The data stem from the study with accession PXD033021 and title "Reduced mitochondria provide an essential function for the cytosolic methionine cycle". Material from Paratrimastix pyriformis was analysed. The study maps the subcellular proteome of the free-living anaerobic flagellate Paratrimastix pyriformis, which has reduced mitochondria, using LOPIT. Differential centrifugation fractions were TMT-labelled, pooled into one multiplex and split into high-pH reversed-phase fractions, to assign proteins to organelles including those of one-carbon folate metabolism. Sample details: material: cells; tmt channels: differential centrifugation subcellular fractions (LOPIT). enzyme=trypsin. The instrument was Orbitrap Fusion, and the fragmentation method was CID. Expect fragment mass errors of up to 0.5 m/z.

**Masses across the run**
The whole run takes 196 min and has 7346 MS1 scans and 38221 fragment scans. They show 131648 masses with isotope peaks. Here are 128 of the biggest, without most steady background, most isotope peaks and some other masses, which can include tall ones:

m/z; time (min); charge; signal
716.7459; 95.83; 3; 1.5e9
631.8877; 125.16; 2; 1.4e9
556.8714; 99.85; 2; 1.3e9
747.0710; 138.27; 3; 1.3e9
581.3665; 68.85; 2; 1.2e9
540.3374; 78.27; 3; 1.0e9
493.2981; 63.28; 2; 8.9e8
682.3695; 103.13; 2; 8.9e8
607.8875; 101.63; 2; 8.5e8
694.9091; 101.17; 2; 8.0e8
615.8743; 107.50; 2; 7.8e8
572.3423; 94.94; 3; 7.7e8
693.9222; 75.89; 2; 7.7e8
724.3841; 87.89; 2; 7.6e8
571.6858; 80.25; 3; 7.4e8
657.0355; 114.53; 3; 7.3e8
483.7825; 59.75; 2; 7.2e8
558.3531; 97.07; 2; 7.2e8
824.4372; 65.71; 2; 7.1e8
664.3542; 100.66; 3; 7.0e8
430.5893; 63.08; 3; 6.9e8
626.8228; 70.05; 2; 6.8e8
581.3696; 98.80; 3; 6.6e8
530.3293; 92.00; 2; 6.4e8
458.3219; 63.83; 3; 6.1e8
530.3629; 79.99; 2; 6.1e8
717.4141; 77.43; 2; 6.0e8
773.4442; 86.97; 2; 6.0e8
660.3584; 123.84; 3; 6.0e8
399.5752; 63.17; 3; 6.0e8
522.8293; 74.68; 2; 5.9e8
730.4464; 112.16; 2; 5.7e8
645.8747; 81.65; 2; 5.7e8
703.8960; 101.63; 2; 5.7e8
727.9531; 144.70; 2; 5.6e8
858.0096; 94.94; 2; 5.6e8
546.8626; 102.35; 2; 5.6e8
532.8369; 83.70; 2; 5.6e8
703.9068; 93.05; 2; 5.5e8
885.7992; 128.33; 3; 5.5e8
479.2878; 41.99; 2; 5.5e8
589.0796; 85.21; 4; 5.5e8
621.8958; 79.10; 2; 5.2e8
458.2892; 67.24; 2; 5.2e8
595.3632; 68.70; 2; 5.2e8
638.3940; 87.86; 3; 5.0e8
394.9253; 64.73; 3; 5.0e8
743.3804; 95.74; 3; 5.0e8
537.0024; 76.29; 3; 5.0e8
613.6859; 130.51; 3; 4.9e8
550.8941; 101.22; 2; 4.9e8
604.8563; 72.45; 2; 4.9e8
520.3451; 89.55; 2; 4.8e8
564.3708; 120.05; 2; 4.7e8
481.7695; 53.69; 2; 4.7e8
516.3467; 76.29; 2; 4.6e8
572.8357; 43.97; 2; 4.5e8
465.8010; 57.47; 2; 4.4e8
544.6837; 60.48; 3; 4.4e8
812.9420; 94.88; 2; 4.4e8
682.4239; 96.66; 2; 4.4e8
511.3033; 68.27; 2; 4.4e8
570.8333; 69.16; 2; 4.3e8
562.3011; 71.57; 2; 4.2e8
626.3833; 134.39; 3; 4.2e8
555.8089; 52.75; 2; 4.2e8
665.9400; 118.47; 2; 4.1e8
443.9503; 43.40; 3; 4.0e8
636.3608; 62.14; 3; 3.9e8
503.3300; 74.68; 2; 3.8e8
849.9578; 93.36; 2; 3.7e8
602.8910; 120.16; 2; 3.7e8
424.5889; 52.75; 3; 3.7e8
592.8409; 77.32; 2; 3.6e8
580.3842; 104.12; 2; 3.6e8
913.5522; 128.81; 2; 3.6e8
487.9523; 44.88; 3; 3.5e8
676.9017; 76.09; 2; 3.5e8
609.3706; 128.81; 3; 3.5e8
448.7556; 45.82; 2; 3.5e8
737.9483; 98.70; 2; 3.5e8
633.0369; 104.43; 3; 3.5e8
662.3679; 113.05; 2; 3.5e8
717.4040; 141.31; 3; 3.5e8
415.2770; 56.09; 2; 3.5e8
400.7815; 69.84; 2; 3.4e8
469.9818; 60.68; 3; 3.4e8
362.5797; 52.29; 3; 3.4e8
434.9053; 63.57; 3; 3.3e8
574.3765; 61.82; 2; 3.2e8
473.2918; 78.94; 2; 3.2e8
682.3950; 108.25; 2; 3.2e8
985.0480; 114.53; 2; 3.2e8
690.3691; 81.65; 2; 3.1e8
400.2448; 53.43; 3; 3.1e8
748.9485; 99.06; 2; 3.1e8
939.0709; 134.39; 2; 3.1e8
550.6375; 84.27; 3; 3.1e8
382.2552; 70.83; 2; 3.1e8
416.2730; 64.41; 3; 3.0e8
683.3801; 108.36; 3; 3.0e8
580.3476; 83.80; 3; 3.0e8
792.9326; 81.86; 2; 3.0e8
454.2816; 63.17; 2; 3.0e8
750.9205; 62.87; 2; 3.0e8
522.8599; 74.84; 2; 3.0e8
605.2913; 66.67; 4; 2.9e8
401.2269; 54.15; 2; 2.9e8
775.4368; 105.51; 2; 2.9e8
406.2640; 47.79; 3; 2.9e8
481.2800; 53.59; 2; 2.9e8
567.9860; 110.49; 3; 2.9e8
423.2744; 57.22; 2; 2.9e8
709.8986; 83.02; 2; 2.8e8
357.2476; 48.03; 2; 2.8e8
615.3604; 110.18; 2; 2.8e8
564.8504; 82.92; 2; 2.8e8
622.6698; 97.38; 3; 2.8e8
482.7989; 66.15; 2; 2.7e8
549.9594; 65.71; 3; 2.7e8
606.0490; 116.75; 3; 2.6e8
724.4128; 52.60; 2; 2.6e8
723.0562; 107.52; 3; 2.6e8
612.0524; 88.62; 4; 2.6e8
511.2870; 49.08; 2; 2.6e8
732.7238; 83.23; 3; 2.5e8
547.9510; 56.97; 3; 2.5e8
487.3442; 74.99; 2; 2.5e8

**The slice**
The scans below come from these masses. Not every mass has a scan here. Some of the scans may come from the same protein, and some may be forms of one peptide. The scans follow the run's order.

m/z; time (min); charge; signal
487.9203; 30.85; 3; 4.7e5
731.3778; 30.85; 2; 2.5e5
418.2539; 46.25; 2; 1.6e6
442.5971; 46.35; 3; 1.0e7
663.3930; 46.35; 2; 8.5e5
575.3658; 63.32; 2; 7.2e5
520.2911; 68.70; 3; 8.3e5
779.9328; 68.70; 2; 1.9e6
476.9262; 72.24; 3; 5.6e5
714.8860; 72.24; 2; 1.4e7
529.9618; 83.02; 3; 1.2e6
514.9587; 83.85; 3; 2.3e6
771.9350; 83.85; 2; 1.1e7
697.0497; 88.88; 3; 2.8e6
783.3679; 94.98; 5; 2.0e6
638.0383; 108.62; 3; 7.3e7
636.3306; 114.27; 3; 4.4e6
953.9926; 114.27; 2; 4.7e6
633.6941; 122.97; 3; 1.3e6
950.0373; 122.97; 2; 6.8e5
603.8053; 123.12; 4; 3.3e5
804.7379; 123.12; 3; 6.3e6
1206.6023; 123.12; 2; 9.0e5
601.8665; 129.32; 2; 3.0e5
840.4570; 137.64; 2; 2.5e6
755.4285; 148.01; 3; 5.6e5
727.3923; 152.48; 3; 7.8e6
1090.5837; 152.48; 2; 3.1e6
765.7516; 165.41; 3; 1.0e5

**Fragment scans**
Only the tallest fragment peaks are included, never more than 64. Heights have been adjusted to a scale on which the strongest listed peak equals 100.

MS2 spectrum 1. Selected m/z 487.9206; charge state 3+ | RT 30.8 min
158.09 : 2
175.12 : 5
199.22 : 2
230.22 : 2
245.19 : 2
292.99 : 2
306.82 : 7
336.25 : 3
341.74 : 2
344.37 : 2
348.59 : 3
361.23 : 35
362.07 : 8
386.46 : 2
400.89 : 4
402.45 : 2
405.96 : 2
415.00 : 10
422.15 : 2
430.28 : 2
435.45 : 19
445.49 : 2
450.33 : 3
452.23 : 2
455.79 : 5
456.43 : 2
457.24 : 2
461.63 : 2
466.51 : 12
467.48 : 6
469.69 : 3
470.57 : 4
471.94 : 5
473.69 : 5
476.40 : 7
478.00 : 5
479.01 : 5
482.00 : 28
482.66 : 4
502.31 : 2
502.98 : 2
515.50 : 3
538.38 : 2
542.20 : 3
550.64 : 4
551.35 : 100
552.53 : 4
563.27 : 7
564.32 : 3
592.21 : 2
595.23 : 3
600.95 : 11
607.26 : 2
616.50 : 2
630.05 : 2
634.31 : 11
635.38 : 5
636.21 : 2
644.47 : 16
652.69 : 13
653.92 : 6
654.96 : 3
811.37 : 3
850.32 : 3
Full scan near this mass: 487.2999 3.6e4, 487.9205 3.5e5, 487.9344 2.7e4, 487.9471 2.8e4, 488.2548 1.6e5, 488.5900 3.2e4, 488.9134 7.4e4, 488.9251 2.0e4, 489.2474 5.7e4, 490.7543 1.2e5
Match: [TMT6plex]-RPESEASDVSR
Estimated confidence: 99%
Assigned peaks: y1 = 175.12; y3 = 361.23; y5 = 563.27; y6 = 634.31; y8 = 850.32; b5++ = 415.00; b6++ = 450.33; b8++ = 551.35; b9++ = 600.95; b10++ = 644.47; y1-NH3 = 158.09; y3 M+1 = 362.07; y5 M+1 = 564.32; y6 M+1 = 635.38

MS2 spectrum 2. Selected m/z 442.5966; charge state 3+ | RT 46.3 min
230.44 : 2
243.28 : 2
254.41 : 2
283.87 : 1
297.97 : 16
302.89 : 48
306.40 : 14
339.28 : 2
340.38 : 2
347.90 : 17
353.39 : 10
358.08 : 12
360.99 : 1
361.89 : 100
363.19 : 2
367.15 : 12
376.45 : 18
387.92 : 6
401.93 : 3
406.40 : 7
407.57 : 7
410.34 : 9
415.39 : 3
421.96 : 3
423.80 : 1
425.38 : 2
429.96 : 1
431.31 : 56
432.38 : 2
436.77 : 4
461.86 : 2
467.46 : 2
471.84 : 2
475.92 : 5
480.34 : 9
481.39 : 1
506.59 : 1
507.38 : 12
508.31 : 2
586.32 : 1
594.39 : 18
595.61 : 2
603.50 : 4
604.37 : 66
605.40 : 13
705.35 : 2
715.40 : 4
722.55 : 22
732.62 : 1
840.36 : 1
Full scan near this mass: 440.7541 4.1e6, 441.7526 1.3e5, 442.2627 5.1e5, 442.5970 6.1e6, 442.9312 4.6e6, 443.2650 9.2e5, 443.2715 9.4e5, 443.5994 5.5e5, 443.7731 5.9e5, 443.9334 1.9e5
Match: [TMT6plex]-HLNQPMK[TMT6plex]
Estimated confidence: 99%
Assigned peaks: y1 = 376.45; y2 = 507.38; y2++ = 254.41; y3 = 604.37; y3++ = 302.89; b3 = 594.39; b3++ = 297.97; b4 = 722.55; b4++ = 361.89; b5++ = 410.34; b6++ = 475.92; y4-NH3 = 715.40; b1 or y4++ = 367.15; b2 or y6++ = 480.34; y2 M+1 = 508.31; y3 M+1 = 605.40

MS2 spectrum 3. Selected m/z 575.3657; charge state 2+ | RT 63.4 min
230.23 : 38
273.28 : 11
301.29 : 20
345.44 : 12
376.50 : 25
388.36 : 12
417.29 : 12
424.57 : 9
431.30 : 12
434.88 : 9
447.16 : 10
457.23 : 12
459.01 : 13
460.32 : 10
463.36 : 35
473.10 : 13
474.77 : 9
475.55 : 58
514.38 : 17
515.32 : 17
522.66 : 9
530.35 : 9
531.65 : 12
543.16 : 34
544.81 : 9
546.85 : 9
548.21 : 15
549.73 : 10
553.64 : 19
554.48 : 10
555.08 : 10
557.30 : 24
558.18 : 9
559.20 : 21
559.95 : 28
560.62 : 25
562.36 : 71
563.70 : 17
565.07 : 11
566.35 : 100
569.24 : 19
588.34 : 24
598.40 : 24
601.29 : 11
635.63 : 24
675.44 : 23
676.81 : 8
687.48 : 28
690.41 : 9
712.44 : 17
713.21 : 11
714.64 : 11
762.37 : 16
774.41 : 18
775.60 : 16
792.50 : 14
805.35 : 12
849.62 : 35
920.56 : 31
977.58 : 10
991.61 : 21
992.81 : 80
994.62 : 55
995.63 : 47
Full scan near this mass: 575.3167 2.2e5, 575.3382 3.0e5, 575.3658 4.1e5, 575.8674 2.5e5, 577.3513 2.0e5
Match: [TMT6plex]-ASSIVSK[TMT6plex]
Estimated confidence: 99%
Assigned peaks: y1 = 376.50; y2 = 463.36; y3 = 562.36; y4 = 675.44; y5 = 762.37; y6 = 849.62; b1 = 301.29; b2 = 388.36; b3 = 475.55; b4 = 588.34; b5 = 687.48; b6 = 774.41; b3-H2O = 457.23; a1 = 273.28; prec-H2O++ = 566.35

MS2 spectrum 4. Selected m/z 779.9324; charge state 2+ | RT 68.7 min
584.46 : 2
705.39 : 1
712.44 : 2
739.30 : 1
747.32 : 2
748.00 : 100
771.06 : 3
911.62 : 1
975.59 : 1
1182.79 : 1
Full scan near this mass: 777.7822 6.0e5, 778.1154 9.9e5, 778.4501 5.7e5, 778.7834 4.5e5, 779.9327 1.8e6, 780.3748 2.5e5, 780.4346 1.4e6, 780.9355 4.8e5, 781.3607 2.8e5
Match: [TMT6plex]-M[Oxidation]QASLAQPAGLAR
Estimated confidence: 90%
Assigned peaks: y6 = 584.46; b7 = 975.59; prec-H2O++ = 771.06

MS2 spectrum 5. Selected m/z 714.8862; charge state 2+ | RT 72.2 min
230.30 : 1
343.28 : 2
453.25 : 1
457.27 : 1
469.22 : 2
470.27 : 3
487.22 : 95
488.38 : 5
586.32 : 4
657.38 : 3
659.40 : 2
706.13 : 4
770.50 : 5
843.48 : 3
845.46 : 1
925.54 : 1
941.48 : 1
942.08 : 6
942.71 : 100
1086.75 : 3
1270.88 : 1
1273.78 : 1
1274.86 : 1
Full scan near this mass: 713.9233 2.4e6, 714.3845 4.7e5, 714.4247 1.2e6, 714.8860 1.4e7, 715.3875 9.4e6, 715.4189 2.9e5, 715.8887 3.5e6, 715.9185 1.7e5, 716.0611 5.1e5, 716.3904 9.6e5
Match: [TMT6plex]-INEALGDPQSR
Estimated confidence: 99%
Assigned peaks: y4 = 487.22; y6 = 659.40; y8 = 843.48; y10 = 1086.75; b1 = 343.28; b3 = 586.32; b4 = 657.38; b5 = 770.50; b7 = 942.71; y4-NH3 = 470.27; b7-NH3 = 925.54; prec-H2O++ = 706.13; y4 M+1 = 488.38

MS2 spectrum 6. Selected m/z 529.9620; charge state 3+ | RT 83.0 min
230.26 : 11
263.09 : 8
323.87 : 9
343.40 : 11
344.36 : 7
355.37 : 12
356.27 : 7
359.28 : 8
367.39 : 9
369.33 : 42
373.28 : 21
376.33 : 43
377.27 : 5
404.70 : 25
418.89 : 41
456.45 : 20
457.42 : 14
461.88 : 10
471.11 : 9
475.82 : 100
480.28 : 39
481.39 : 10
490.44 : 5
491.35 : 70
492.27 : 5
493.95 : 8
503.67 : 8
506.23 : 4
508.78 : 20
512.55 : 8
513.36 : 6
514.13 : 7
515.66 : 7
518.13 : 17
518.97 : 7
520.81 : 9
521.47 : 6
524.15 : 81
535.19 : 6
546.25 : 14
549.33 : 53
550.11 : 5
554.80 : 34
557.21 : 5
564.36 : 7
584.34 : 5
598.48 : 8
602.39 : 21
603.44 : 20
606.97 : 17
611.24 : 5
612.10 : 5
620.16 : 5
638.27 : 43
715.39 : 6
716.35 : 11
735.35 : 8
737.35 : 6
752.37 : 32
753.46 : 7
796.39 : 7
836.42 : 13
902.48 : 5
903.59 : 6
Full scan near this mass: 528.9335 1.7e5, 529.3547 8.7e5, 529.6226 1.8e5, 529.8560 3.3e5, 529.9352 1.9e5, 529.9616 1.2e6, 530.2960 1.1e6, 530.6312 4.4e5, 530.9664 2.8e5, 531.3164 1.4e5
Match: [TMT6plex]-HLPC[Carbamidomethyl]VNFDK[TMT6plex]
Estimated confidence: 99%
Assigned peaks: y1 = 376.33; y2 = 491.35; y3 = 638.27; y4 = 752.37; y6++ = 506.23; y7++ = 554.80; y8++ = 611.24; b2 = 480.28; b4 = 737.35; b4++ = 369.33; b5 = 836.42; b5++ = 418.89; b6++ = 475.82; b8++ = 606.97; y1-NH3 = 359.28; y4-NH3 = 735.35; y8-H2O++ = 602.39; a3 or b7++ = 549.33; prec-H2O+++ = 524.15; y1 M+1 = 377.27; b2 M+1 = 481.39; y2 M+1 = 492.27; y4 M+1 = 753.46

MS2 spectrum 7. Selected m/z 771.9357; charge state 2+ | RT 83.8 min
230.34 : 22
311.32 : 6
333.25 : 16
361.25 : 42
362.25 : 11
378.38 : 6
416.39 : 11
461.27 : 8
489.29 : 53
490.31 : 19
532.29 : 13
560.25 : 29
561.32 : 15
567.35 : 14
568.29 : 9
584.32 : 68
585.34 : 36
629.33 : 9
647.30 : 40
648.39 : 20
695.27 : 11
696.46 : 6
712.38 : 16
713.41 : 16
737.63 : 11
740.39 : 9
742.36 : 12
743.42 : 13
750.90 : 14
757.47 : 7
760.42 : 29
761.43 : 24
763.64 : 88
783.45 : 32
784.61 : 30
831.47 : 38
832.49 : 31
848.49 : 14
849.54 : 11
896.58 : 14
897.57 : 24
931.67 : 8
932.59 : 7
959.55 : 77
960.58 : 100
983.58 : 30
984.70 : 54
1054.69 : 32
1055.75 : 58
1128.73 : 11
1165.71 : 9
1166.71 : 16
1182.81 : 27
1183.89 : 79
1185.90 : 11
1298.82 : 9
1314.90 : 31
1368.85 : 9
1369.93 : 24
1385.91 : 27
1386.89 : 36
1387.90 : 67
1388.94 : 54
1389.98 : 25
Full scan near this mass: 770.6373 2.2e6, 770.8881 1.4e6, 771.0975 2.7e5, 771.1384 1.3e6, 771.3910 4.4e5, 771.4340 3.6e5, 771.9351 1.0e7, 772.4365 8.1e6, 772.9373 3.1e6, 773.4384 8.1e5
Match: [TMT6plex]-MQASLAQPAGLAR
Estimated confidence: 99%
Assigned peaks: y4 = 416.39; y6 = 584.32; y7 = 712.38; y8 = 783.45; y9 = 896.58; y10 = 983.58; y11 = 1054.69; y12 = 1182.81; b1 = 361.25; b2 = 489.29; b3 = 560.25; b4 = 647.30; b5 = 760.42; b6 = 831.47; b7 = 959.55; b12 = 1368.85; y6-NH3 = 567.35; y12-NH3 = 1165.71; b4-H2O = 629.33; b5-H2O = 742.36; b5-NH3 = 743.42; b10-H2O = 1166.71; a1 = 333.25; a2 = 461.27; a3 = 532.29; a7 = 931.67; b1 M+1 = 362.25; b2 M+1 = 490.31; b4 M+1 = 648.39

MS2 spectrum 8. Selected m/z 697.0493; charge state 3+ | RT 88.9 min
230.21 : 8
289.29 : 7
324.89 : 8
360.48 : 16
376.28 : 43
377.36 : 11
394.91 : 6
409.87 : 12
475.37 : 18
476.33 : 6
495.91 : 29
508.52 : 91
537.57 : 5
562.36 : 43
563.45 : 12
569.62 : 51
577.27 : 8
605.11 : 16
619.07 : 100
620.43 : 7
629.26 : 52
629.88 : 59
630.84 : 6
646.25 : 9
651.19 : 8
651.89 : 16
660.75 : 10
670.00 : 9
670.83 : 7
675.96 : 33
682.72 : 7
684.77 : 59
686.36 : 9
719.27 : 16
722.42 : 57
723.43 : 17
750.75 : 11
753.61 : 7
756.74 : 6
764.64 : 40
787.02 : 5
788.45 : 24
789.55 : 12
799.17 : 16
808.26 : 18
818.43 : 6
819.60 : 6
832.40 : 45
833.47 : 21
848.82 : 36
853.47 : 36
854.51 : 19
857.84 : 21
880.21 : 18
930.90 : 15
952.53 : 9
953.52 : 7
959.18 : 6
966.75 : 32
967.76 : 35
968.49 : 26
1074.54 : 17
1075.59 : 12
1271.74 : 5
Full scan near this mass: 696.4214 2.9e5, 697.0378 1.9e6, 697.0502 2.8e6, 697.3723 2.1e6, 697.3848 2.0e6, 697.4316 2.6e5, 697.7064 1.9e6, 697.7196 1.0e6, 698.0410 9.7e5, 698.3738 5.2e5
Match: [TMT6plex]-TWEADLEARPESVK[TMT6plex]
Estimated confidence: 99%
Assigned peaks: y1 = 376.28; y2 = 475.37; y3 = 562.36; y5 = 788.45; y5++ = 394.91; y7++ = 508.52; y9++ = 629.26; y11++ = 722.42; y12++ = 787.02; y13++ = 880.21; b3 = 646.25; b5 = 832.40; b7 = 1074.54; b9++ = 651.19; b11++ = 764.64; b12++ = 808.26; b13++ = 857.84; y9-H2O++ = 620.43; y1 M+1 = 377.36; y2 M+1 = 476.33; y3 M+1 = 563.45; y5 M+1 = 789.55; b5 M+1 = 833.47; b7 M+1 = 1075.59

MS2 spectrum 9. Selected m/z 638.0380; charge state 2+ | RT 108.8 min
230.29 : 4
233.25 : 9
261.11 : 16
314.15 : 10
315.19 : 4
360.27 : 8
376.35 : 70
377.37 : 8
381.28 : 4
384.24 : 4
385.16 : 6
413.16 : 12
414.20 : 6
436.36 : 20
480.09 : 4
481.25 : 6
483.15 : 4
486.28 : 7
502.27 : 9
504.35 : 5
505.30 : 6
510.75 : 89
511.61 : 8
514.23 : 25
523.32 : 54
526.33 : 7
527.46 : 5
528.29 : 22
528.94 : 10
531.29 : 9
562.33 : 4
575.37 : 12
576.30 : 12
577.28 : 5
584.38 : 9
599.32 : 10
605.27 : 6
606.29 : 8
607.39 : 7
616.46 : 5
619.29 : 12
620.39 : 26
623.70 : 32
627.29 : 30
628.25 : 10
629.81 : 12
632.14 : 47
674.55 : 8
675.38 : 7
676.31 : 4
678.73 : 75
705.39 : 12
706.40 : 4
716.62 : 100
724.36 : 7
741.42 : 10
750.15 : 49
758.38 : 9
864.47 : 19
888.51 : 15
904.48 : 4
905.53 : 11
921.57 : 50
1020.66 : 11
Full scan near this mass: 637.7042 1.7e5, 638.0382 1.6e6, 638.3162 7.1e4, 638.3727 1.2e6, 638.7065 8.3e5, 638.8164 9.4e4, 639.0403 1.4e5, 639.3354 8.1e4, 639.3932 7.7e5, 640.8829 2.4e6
Match: not identified

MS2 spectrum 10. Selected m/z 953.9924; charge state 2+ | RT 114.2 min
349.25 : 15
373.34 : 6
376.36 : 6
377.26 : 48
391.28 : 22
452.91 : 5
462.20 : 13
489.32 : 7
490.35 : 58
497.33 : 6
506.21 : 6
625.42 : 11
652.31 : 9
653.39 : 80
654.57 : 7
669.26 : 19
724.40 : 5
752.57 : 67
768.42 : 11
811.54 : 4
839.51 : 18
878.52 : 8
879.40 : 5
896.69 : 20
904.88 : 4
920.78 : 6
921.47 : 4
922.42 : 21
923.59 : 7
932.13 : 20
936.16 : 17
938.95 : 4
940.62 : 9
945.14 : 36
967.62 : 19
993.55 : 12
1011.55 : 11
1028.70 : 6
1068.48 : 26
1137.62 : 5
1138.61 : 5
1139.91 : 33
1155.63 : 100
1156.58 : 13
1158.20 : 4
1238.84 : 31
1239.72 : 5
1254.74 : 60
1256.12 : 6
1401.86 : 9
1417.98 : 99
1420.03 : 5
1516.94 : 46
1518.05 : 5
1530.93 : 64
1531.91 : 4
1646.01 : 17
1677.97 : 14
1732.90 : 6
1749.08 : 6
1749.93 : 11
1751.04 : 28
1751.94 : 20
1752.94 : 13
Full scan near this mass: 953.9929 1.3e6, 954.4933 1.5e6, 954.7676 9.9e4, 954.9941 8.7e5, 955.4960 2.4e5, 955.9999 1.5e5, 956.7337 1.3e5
Match: [TMT6plex]-FIYVSTAQVYDESR
Estimated confidence: 99%
Assigned peaks: y3 = 391.28; y4 = 506.21; y5 = 669.26; y6 = 768.42; y7 = 896.69; y8 = 967.62; y9 = 1068.48; y10 = 1155.63; y11 = 1254.74; y12 = 1417.98; y13 = 1530.93; b1 = 377.26; b2 = 490.35; b3 = 653.39; b4 = 752.57; b5 = 839.51; b6 = 940.62; b7 = 1011.55; b8 = 1139.91; b9 = 1238.84; b10 = 1401.86; b11 = 1516.94; b12 = 1646.01; b13 = 1732.90; y3-H2O = 373.34; y4-NH3 = 489.32; y5-NH3 = 652.31; y7-H2O = 878.52; y10-H2O = 1137.62; b6-H2O = 922.42; b7-H2O = 993.55; a1 = 349.25; a3 = 625.42; a4 = 724.40; a5 = 811.54; prec-H2O++ = 945.14; b3 M+1 = 654.57; y7-H2O M+1 = 879.40; b6-H2O M+1 = 923.59; y10 M+1 = 1156.58; b9 M+1 = 1239.72; b11 M+1 = 1518.05; y13 M+1 = 1531.91

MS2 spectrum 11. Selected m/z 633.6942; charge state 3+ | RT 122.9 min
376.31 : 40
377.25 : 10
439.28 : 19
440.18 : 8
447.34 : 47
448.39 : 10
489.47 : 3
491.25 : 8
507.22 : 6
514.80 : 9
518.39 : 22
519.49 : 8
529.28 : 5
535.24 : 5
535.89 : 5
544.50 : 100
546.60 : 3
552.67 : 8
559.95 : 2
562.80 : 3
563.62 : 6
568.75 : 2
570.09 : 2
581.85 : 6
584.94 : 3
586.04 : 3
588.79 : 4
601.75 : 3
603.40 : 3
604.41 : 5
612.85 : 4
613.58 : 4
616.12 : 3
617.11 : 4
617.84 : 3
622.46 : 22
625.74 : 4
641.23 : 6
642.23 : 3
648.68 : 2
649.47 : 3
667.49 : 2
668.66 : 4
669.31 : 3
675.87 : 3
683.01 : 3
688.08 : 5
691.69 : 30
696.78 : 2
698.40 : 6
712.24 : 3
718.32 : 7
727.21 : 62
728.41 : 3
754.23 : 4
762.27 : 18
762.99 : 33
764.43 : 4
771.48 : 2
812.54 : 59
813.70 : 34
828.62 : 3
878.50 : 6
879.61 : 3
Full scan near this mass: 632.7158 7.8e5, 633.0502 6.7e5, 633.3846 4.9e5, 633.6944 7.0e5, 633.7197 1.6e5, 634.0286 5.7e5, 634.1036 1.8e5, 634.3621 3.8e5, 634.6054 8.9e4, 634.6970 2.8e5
Match: [TMT6plex]-LLELNPPEDMAAK[TMT6plex]
Estimated confidence: 99%
Assigned peaks: y1 = 376.31; y2 = 447.34; y3 = 518.39; y5 = 764.43; y8++ = 544.50; b4 = 698.40; b5 = 812.54; b10++ = 691.69; b11++ = 727.21; b12++ = 762.27; y1 M+1 = 377.25; y2 M+1 = 448.39; y3 M+1 = 519.49; b5 M+1 = 813.70

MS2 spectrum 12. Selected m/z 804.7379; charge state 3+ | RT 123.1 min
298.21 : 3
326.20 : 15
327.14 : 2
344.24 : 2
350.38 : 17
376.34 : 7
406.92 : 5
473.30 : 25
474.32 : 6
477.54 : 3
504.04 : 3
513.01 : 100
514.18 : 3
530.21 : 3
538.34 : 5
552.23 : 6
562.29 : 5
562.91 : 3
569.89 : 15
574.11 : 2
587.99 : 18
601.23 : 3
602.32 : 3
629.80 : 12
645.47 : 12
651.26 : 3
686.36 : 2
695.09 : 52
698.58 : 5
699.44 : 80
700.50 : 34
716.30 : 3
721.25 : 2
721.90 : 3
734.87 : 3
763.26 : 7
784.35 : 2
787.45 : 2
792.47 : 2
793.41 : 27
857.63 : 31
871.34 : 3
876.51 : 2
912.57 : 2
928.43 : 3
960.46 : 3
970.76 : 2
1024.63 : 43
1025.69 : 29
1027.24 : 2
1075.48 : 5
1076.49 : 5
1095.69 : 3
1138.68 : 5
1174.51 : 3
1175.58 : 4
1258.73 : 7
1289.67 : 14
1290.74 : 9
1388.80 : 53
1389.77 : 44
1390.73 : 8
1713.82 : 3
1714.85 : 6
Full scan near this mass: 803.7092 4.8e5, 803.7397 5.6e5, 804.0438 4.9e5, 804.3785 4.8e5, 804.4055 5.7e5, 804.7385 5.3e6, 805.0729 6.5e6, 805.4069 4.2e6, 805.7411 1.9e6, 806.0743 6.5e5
Match: [TMT6plex]-GGWADDEDVDVPDLPEPK[TMT6plex]
Estimated confidence: 99%
Assigned peaks: y1 = 376.34; y2 = 473.30; y4 = 699.44; y4++ = 350.38; y5++ = 406.92; y7 = 1024.63; y7++ = 513.01; b2 = 344.24; b3 = 530.21; b4 = 601.23; b5 = 716.30; b7 = 960.46; b8 = 1075.48; b9 = 1174.51; b9++ = 587.99; b10 = 1289.67; b10++ = 645.47; b11 = 1388.80; b11++ = 695.09; b14 = 1713.82; b14++ = 857.63; b16++ = 970.76; b2-H2O = 326.20; y2 M+1 = 474.32; y4 M+1 = 700.50; y7 M+1 = 1025.69; b10 M+1 = 1290.74; b11 M+1 = 1389.77

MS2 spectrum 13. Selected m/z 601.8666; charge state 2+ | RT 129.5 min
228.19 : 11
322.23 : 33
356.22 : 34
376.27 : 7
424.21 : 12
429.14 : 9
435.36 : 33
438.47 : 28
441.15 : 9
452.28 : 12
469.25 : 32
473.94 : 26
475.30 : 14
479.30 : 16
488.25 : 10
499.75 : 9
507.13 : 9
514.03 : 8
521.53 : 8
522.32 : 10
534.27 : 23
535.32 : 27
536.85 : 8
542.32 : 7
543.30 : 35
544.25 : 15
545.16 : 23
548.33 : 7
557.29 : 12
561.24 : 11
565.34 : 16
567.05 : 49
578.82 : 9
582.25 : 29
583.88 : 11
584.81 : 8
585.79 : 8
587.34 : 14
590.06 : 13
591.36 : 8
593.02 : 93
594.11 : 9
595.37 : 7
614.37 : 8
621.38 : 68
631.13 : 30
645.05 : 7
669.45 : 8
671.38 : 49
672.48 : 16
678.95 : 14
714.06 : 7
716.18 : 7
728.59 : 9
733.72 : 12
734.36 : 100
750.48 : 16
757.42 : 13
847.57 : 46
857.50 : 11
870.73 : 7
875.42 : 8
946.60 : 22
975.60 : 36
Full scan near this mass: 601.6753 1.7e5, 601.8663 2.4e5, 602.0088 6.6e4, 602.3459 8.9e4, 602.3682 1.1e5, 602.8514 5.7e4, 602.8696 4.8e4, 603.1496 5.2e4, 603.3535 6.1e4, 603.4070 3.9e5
Match: INQILSVLFR
Estimated confidence: 99%
Assigned peaks: y2 = 322.23; y3 = 435.36; y4 = 534.27; y5 = 621.38; y6 = 734.36; y7 = 847.57; y8 = 975.60; b2 = 228.19; b3 = 356.22; b4 = 469.25; b5 = 582.25; b6 = 669.45; b4-NH3 = 452.28; b5-NH3 = 565.34; b7-H2O = 750.48; prec-H2O++ = 593.02

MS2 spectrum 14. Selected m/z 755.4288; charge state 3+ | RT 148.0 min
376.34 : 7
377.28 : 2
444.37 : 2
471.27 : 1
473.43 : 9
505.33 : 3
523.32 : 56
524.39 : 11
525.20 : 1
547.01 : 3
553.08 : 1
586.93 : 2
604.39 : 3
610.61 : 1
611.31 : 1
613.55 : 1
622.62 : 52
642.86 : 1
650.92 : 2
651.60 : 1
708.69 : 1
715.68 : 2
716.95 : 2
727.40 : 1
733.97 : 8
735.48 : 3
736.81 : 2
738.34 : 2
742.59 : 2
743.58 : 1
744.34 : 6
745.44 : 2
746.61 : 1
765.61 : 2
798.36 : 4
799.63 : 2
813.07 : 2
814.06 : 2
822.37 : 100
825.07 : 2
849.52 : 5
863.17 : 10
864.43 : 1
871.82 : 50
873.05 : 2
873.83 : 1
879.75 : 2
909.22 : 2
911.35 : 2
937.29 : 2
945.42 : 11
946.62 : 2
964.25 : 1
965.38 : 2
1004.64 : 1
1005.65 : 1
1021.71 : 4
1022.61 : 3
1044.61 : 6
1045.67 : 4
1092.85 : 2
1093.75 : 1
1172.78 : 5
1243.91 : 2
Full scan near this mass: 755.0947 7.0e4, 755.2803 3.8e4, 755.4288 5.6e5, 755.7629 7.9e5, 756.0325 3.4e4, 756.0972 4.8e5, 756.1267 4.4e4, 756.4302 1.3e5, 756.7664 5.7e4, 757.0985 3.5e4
Match: [TMT6plex]-ITPEQFVQAGDNLVFK[TMT6plex]
Estimated confidence: 99%
Assigned peaks: y1 = 376.34; y2 = 523.32; y4 = 735.48; y5 = 849.52; y7 = 1021.71; y8++ = 547.01; y11++ = 733.97; b5 = 798.36; b6++ = 473.43; b7 = 1044.61; b8 = 1172.78; b10++ = 650.92; b12++ = 765.61; b13++ = 822.37; b14++ = 871.82; y2-H2O = 505.33; y3-H2O = 604.39; b13-H2O++ = 813.07; b9++ or y3 = 622.62; b6 or b15++ = 945.42; y1 M+1 = 377.28; y2 M+1 = 524.39; y7 M+1 = 1022.61; b7 M+1 = 1045.67

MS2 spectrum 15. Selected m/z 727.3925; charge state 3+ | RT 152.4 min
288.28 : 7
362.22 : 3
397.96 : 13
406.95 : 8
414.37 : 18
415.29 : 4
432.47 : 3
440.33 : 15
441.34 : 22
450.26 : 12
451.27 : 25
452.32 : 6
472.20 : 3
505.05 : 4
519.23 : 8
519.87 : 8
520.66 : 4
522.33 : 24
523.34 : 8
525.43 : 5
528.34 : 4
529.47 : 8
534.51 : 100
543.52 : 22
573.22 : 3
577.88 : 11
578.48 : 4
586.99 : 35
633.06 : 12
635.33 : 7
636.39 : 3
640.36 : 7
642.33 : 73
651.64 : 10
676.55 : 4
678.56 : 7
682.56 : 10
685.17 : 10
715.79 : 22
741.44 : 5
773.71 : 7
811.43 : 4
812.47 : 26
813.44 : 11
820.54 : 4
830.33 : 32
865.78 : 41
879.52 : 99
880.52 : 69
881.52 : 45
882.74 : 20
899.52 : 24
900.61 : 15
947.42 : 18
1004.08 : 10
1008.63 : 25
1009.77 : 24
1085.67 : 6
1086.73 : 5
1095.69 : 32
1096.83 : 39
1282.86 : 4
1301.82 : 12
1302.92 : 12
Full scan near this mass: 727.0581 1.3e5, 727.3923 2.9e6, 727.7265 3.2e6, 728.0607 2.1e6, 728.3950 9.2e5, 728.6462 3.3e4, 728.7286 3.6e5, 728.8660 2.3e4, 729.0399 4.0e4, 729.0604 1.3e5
Match: [TMT6plex]-AIPETASWSEPFIAYLR
Estimated confidence: 99%
Assigned peaks: y2 = 288.28; y3 = 451.27; y4 = 522.33; y5 = 635.33; y7 = 879.52; y7++ = 440.33; y8 = 1008.63; y8++ = 505.05; y9 = 1095.69; y11++ = 685.17; b2 = 414.37; b4 = 640.36; b5 = 741.44; b6 = 812.47; b6++ = 406.95; b7 = 899.52; b7++ = 450.26; b8 = 1085.67; b8++ = 543.52; b9++ = 586.99; b10 = 1301.82; b10++ = 651.64; b13++ = 830.33; b14++ = 865.78; b15++ = 947.42; b8-H2O++ = 534.51; b9-H2O++ = 577.88; b10-H2O++ = 642.33; b2 M+1 = 415.29; y3 M+1 = 452.32; y4 M+1 = 523.34; y5 M+1 = 636.39; b6 M+1 = 813.44; y7 M+1 = 880.52; b7 M+1 = 900.61; b8 M+1 = 1086.73; b10 M+1 = 1302.92

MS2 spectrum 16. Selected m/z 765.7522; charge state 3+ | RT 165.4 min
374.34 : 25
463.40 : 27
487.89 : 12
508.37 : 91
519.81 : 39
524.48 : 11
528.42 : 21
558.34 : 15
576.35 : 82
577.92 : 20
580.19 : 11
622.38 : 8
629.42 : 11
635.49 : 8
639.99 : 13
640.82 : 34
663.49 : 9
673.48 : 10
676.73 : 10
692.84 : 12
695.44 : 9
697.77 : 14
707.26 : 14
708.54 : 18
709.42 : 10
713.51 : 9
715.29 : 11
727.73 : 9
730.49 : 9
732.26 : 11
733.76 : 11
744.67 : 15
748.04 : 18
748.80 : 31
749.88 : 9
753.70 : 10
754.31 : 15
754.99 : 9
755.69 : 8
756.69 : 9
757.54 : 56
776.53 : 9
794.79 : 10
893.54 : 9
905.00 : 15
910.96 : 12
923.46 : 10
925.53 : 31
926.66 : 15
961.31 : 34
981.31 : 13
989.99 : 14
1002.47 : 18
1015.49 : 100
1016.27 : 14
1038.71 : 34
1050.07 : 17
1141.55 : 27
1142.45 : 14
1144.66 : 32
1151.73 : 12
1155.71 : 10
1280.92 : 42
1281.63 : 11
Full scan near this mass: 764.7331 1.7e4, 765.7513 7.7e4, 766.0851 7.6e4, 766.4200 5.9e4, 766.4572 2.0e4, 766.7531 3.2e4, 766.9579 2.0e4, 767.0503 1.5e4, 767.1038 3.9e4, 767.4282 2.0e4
Match: [TMT6plex]-LDLWPALIEPC[Carbamidomethyl]AEALAQR
Estimated confidence: 90%
Assigned peaks: y3 = 374.34; y5 = 558.34; y9 = 1015.49; y9++ = 508.37; y10 = 1144.66; y11++ = 629.42; b4 = 757.54; b6 = 925.53; b7 = 1038.71; b8 = 1151.73; b9 = 1280.92; b9++ = 640.82; b14++ = 905.00; b15++ = 961.31; b6 M+1 = 926.66

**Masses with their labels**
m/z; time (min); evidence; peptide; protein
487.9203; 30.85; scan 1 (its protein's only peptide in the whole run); [TMT6plex]-RPESEASDVSR; Uncharacterized protein (A0ABQ8UFB6) (rests on one peptide)
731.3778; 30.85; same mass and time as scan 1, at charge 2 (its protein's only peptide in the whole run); [TMT6plex]-RPESEASDVSR; Uncharacterized protein (A0ABQ8UFB6) (rests on one peptide)
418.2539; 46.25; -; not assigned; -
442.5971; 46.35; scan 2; [TMT6plex]-HLNQPMK[TMT6plex]; NAD-dependent epimerase/dehydratase family protein (A0ABQ8USP5)
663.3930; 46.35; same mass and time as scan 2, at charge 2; [TMT6plex]-HLNQPMK[TMT6plex]; NAD-dependent epimerase/dehydratase family protein (A0ABQ8USP5)
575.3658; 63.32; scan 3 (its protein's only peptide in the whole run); [TMT6plex]-ASSIVSK[TMT6plex]; AAA+ ATPase domain-containing protein (A0ABQ8UIB8) (rests on one peptide)
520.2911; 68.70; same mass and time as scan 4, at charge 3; [TMT6plex]-M[Oxidation]QASLAQPAGLAR; NAD-dependent epimerase/dehydratase family protein (A0ABQ8USP5)
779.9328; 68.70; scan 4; [TMT6plex]-M[Oxidation]QASLAQPAGLAR; NAD-dependent epimerase/dehydratase family protein (A0ABQ8USP5)
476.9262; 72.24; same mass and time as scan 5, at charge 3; [TMT6plex]-INEALGDPQSR; Coatomer subunit alpha (CopA) (A0ABQ8UL54)
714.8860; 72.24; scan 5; [TMT6plex]-INEALGDPQSR; Coatomer subunit alpha (CopA) (A0ABQ8UL54)
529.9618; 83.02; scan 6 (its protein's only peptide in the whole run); [TMT6plex]-HLPC[Carbamidomethyl]VNFDK[TMT6plex]; Cleavage and polyadenylation specificity factor subunit 2 (A0ABQ8UGA7) (rests on one peptide)
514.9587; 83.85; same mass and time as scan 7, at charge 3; [TMT6plex]-MQASLAQPAGLAR; NAD-dependent epimerase/dehydratase family protein (A0ABQ8USP5)
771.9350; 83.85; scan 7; [TMT6plex]-MQASLAQPAGLAR; NAD-dependent epimerase/dehydratase family protein (A0ABQ8USP5)
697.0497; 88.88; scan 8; [TMT6plex]-TWEADLEARPESVK[TMT6plex]; Pre-mRNA-splicing factor 18 (A0ABQ8UR24)
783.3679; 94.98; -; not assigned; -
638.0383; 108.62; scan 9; not assigned; -
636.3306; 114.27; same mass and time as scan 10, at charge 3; [TMT6plex]-FIYVSTAQVYDESR; NAD-dependent epimerase/dehydratase family protein (A0ABQ8USP5)
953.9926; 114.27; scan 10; [TMT6plex]-FIYVSTAQVYDESR; NAD-dependent epimerase/dehydratase family protein (A0ABQ8USP5)
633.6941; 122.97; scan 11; [TMT6plex]-LLELNPPEDMAAK[TMT6plex]; Coatomer subunit alpha (CopA) (A0ABQ8UL54)
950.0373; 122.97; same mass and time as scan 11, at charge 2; [TMT6plex]-LLELNPPEDMAAK[TMT6plex]; Coatomer subunit alpha (CopA) (A0ABQ8UL54)
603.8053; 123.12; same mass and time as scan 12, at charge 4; [TMT6plex]-GGWADDEDVDVPDLPEPK[TMT6plex]; Coatomer subunit alpha (CopA) (A0ABQ8UL54)
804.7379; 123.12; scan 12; [TMT6plex]-GGWADDEDVDVPDLPEPK[TMT6plex]; Coatomer subunit alpha (CopA) (A0ABQ8UL54)
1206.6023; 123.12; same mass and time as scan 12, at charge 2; [TMT6plex]-GGWADDEDVDVPDLPEPK[TMT6plex]; Coatomer subunit alpha (CopA) (A0ABQ8UL54)
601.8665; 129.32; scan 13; INQILSVLFR; NAD-dependent epimerase/dehydratase family protein (A0ABQ8USP5)
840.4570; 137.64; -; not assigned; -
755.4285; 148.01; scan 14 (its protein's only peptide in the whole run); [TMT6plex]-ITPEQFVQAGDNLVFK[TMT6plex]; Autophagy-related protein 3 (A0ABQ8UB48) (rests on one peptide)
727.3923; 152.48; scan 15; [TMT6plex]-AIPETASWSEPFIAYLR; NAD-dependent epimerase/dehydratase family protein (A0ABQ8USP5)
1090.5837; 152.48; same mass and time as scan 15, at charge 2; [TMT6plex]-AIPETASWSEPFIAYLR; NAD-dependent epimerase/dehydratase family protein (A0ABQ8USP5)
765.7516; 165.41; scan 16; [TMT6plex]-LDLWPALIEPC[Carbamidomethyl]AEALAQR; NAD-dependent epimerase/dehydratase family protein (A0ABQ8USP5)

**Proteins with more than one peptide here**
- Scans 2, 4, 7, 10, 13, 15 and 16: 6 peptides of NAD-dependent epimerase/dehydratase family protein (PAPYR_2414, A0ABQ8USP5). These scans cover residues 2091-2108, 5571-5587, 5594-5606, 5655-5668, 5731-5737 and 5784-5793 of its 6895 residues.
- Scans 5, 11 and 12: 3 peptides of Coatomer subunit alpha (CopA) (PAPYR_4014, A0ABQ8UL54). These scans cover residues 750-760, 969-986 and 1200-1212 of its 1286 residues.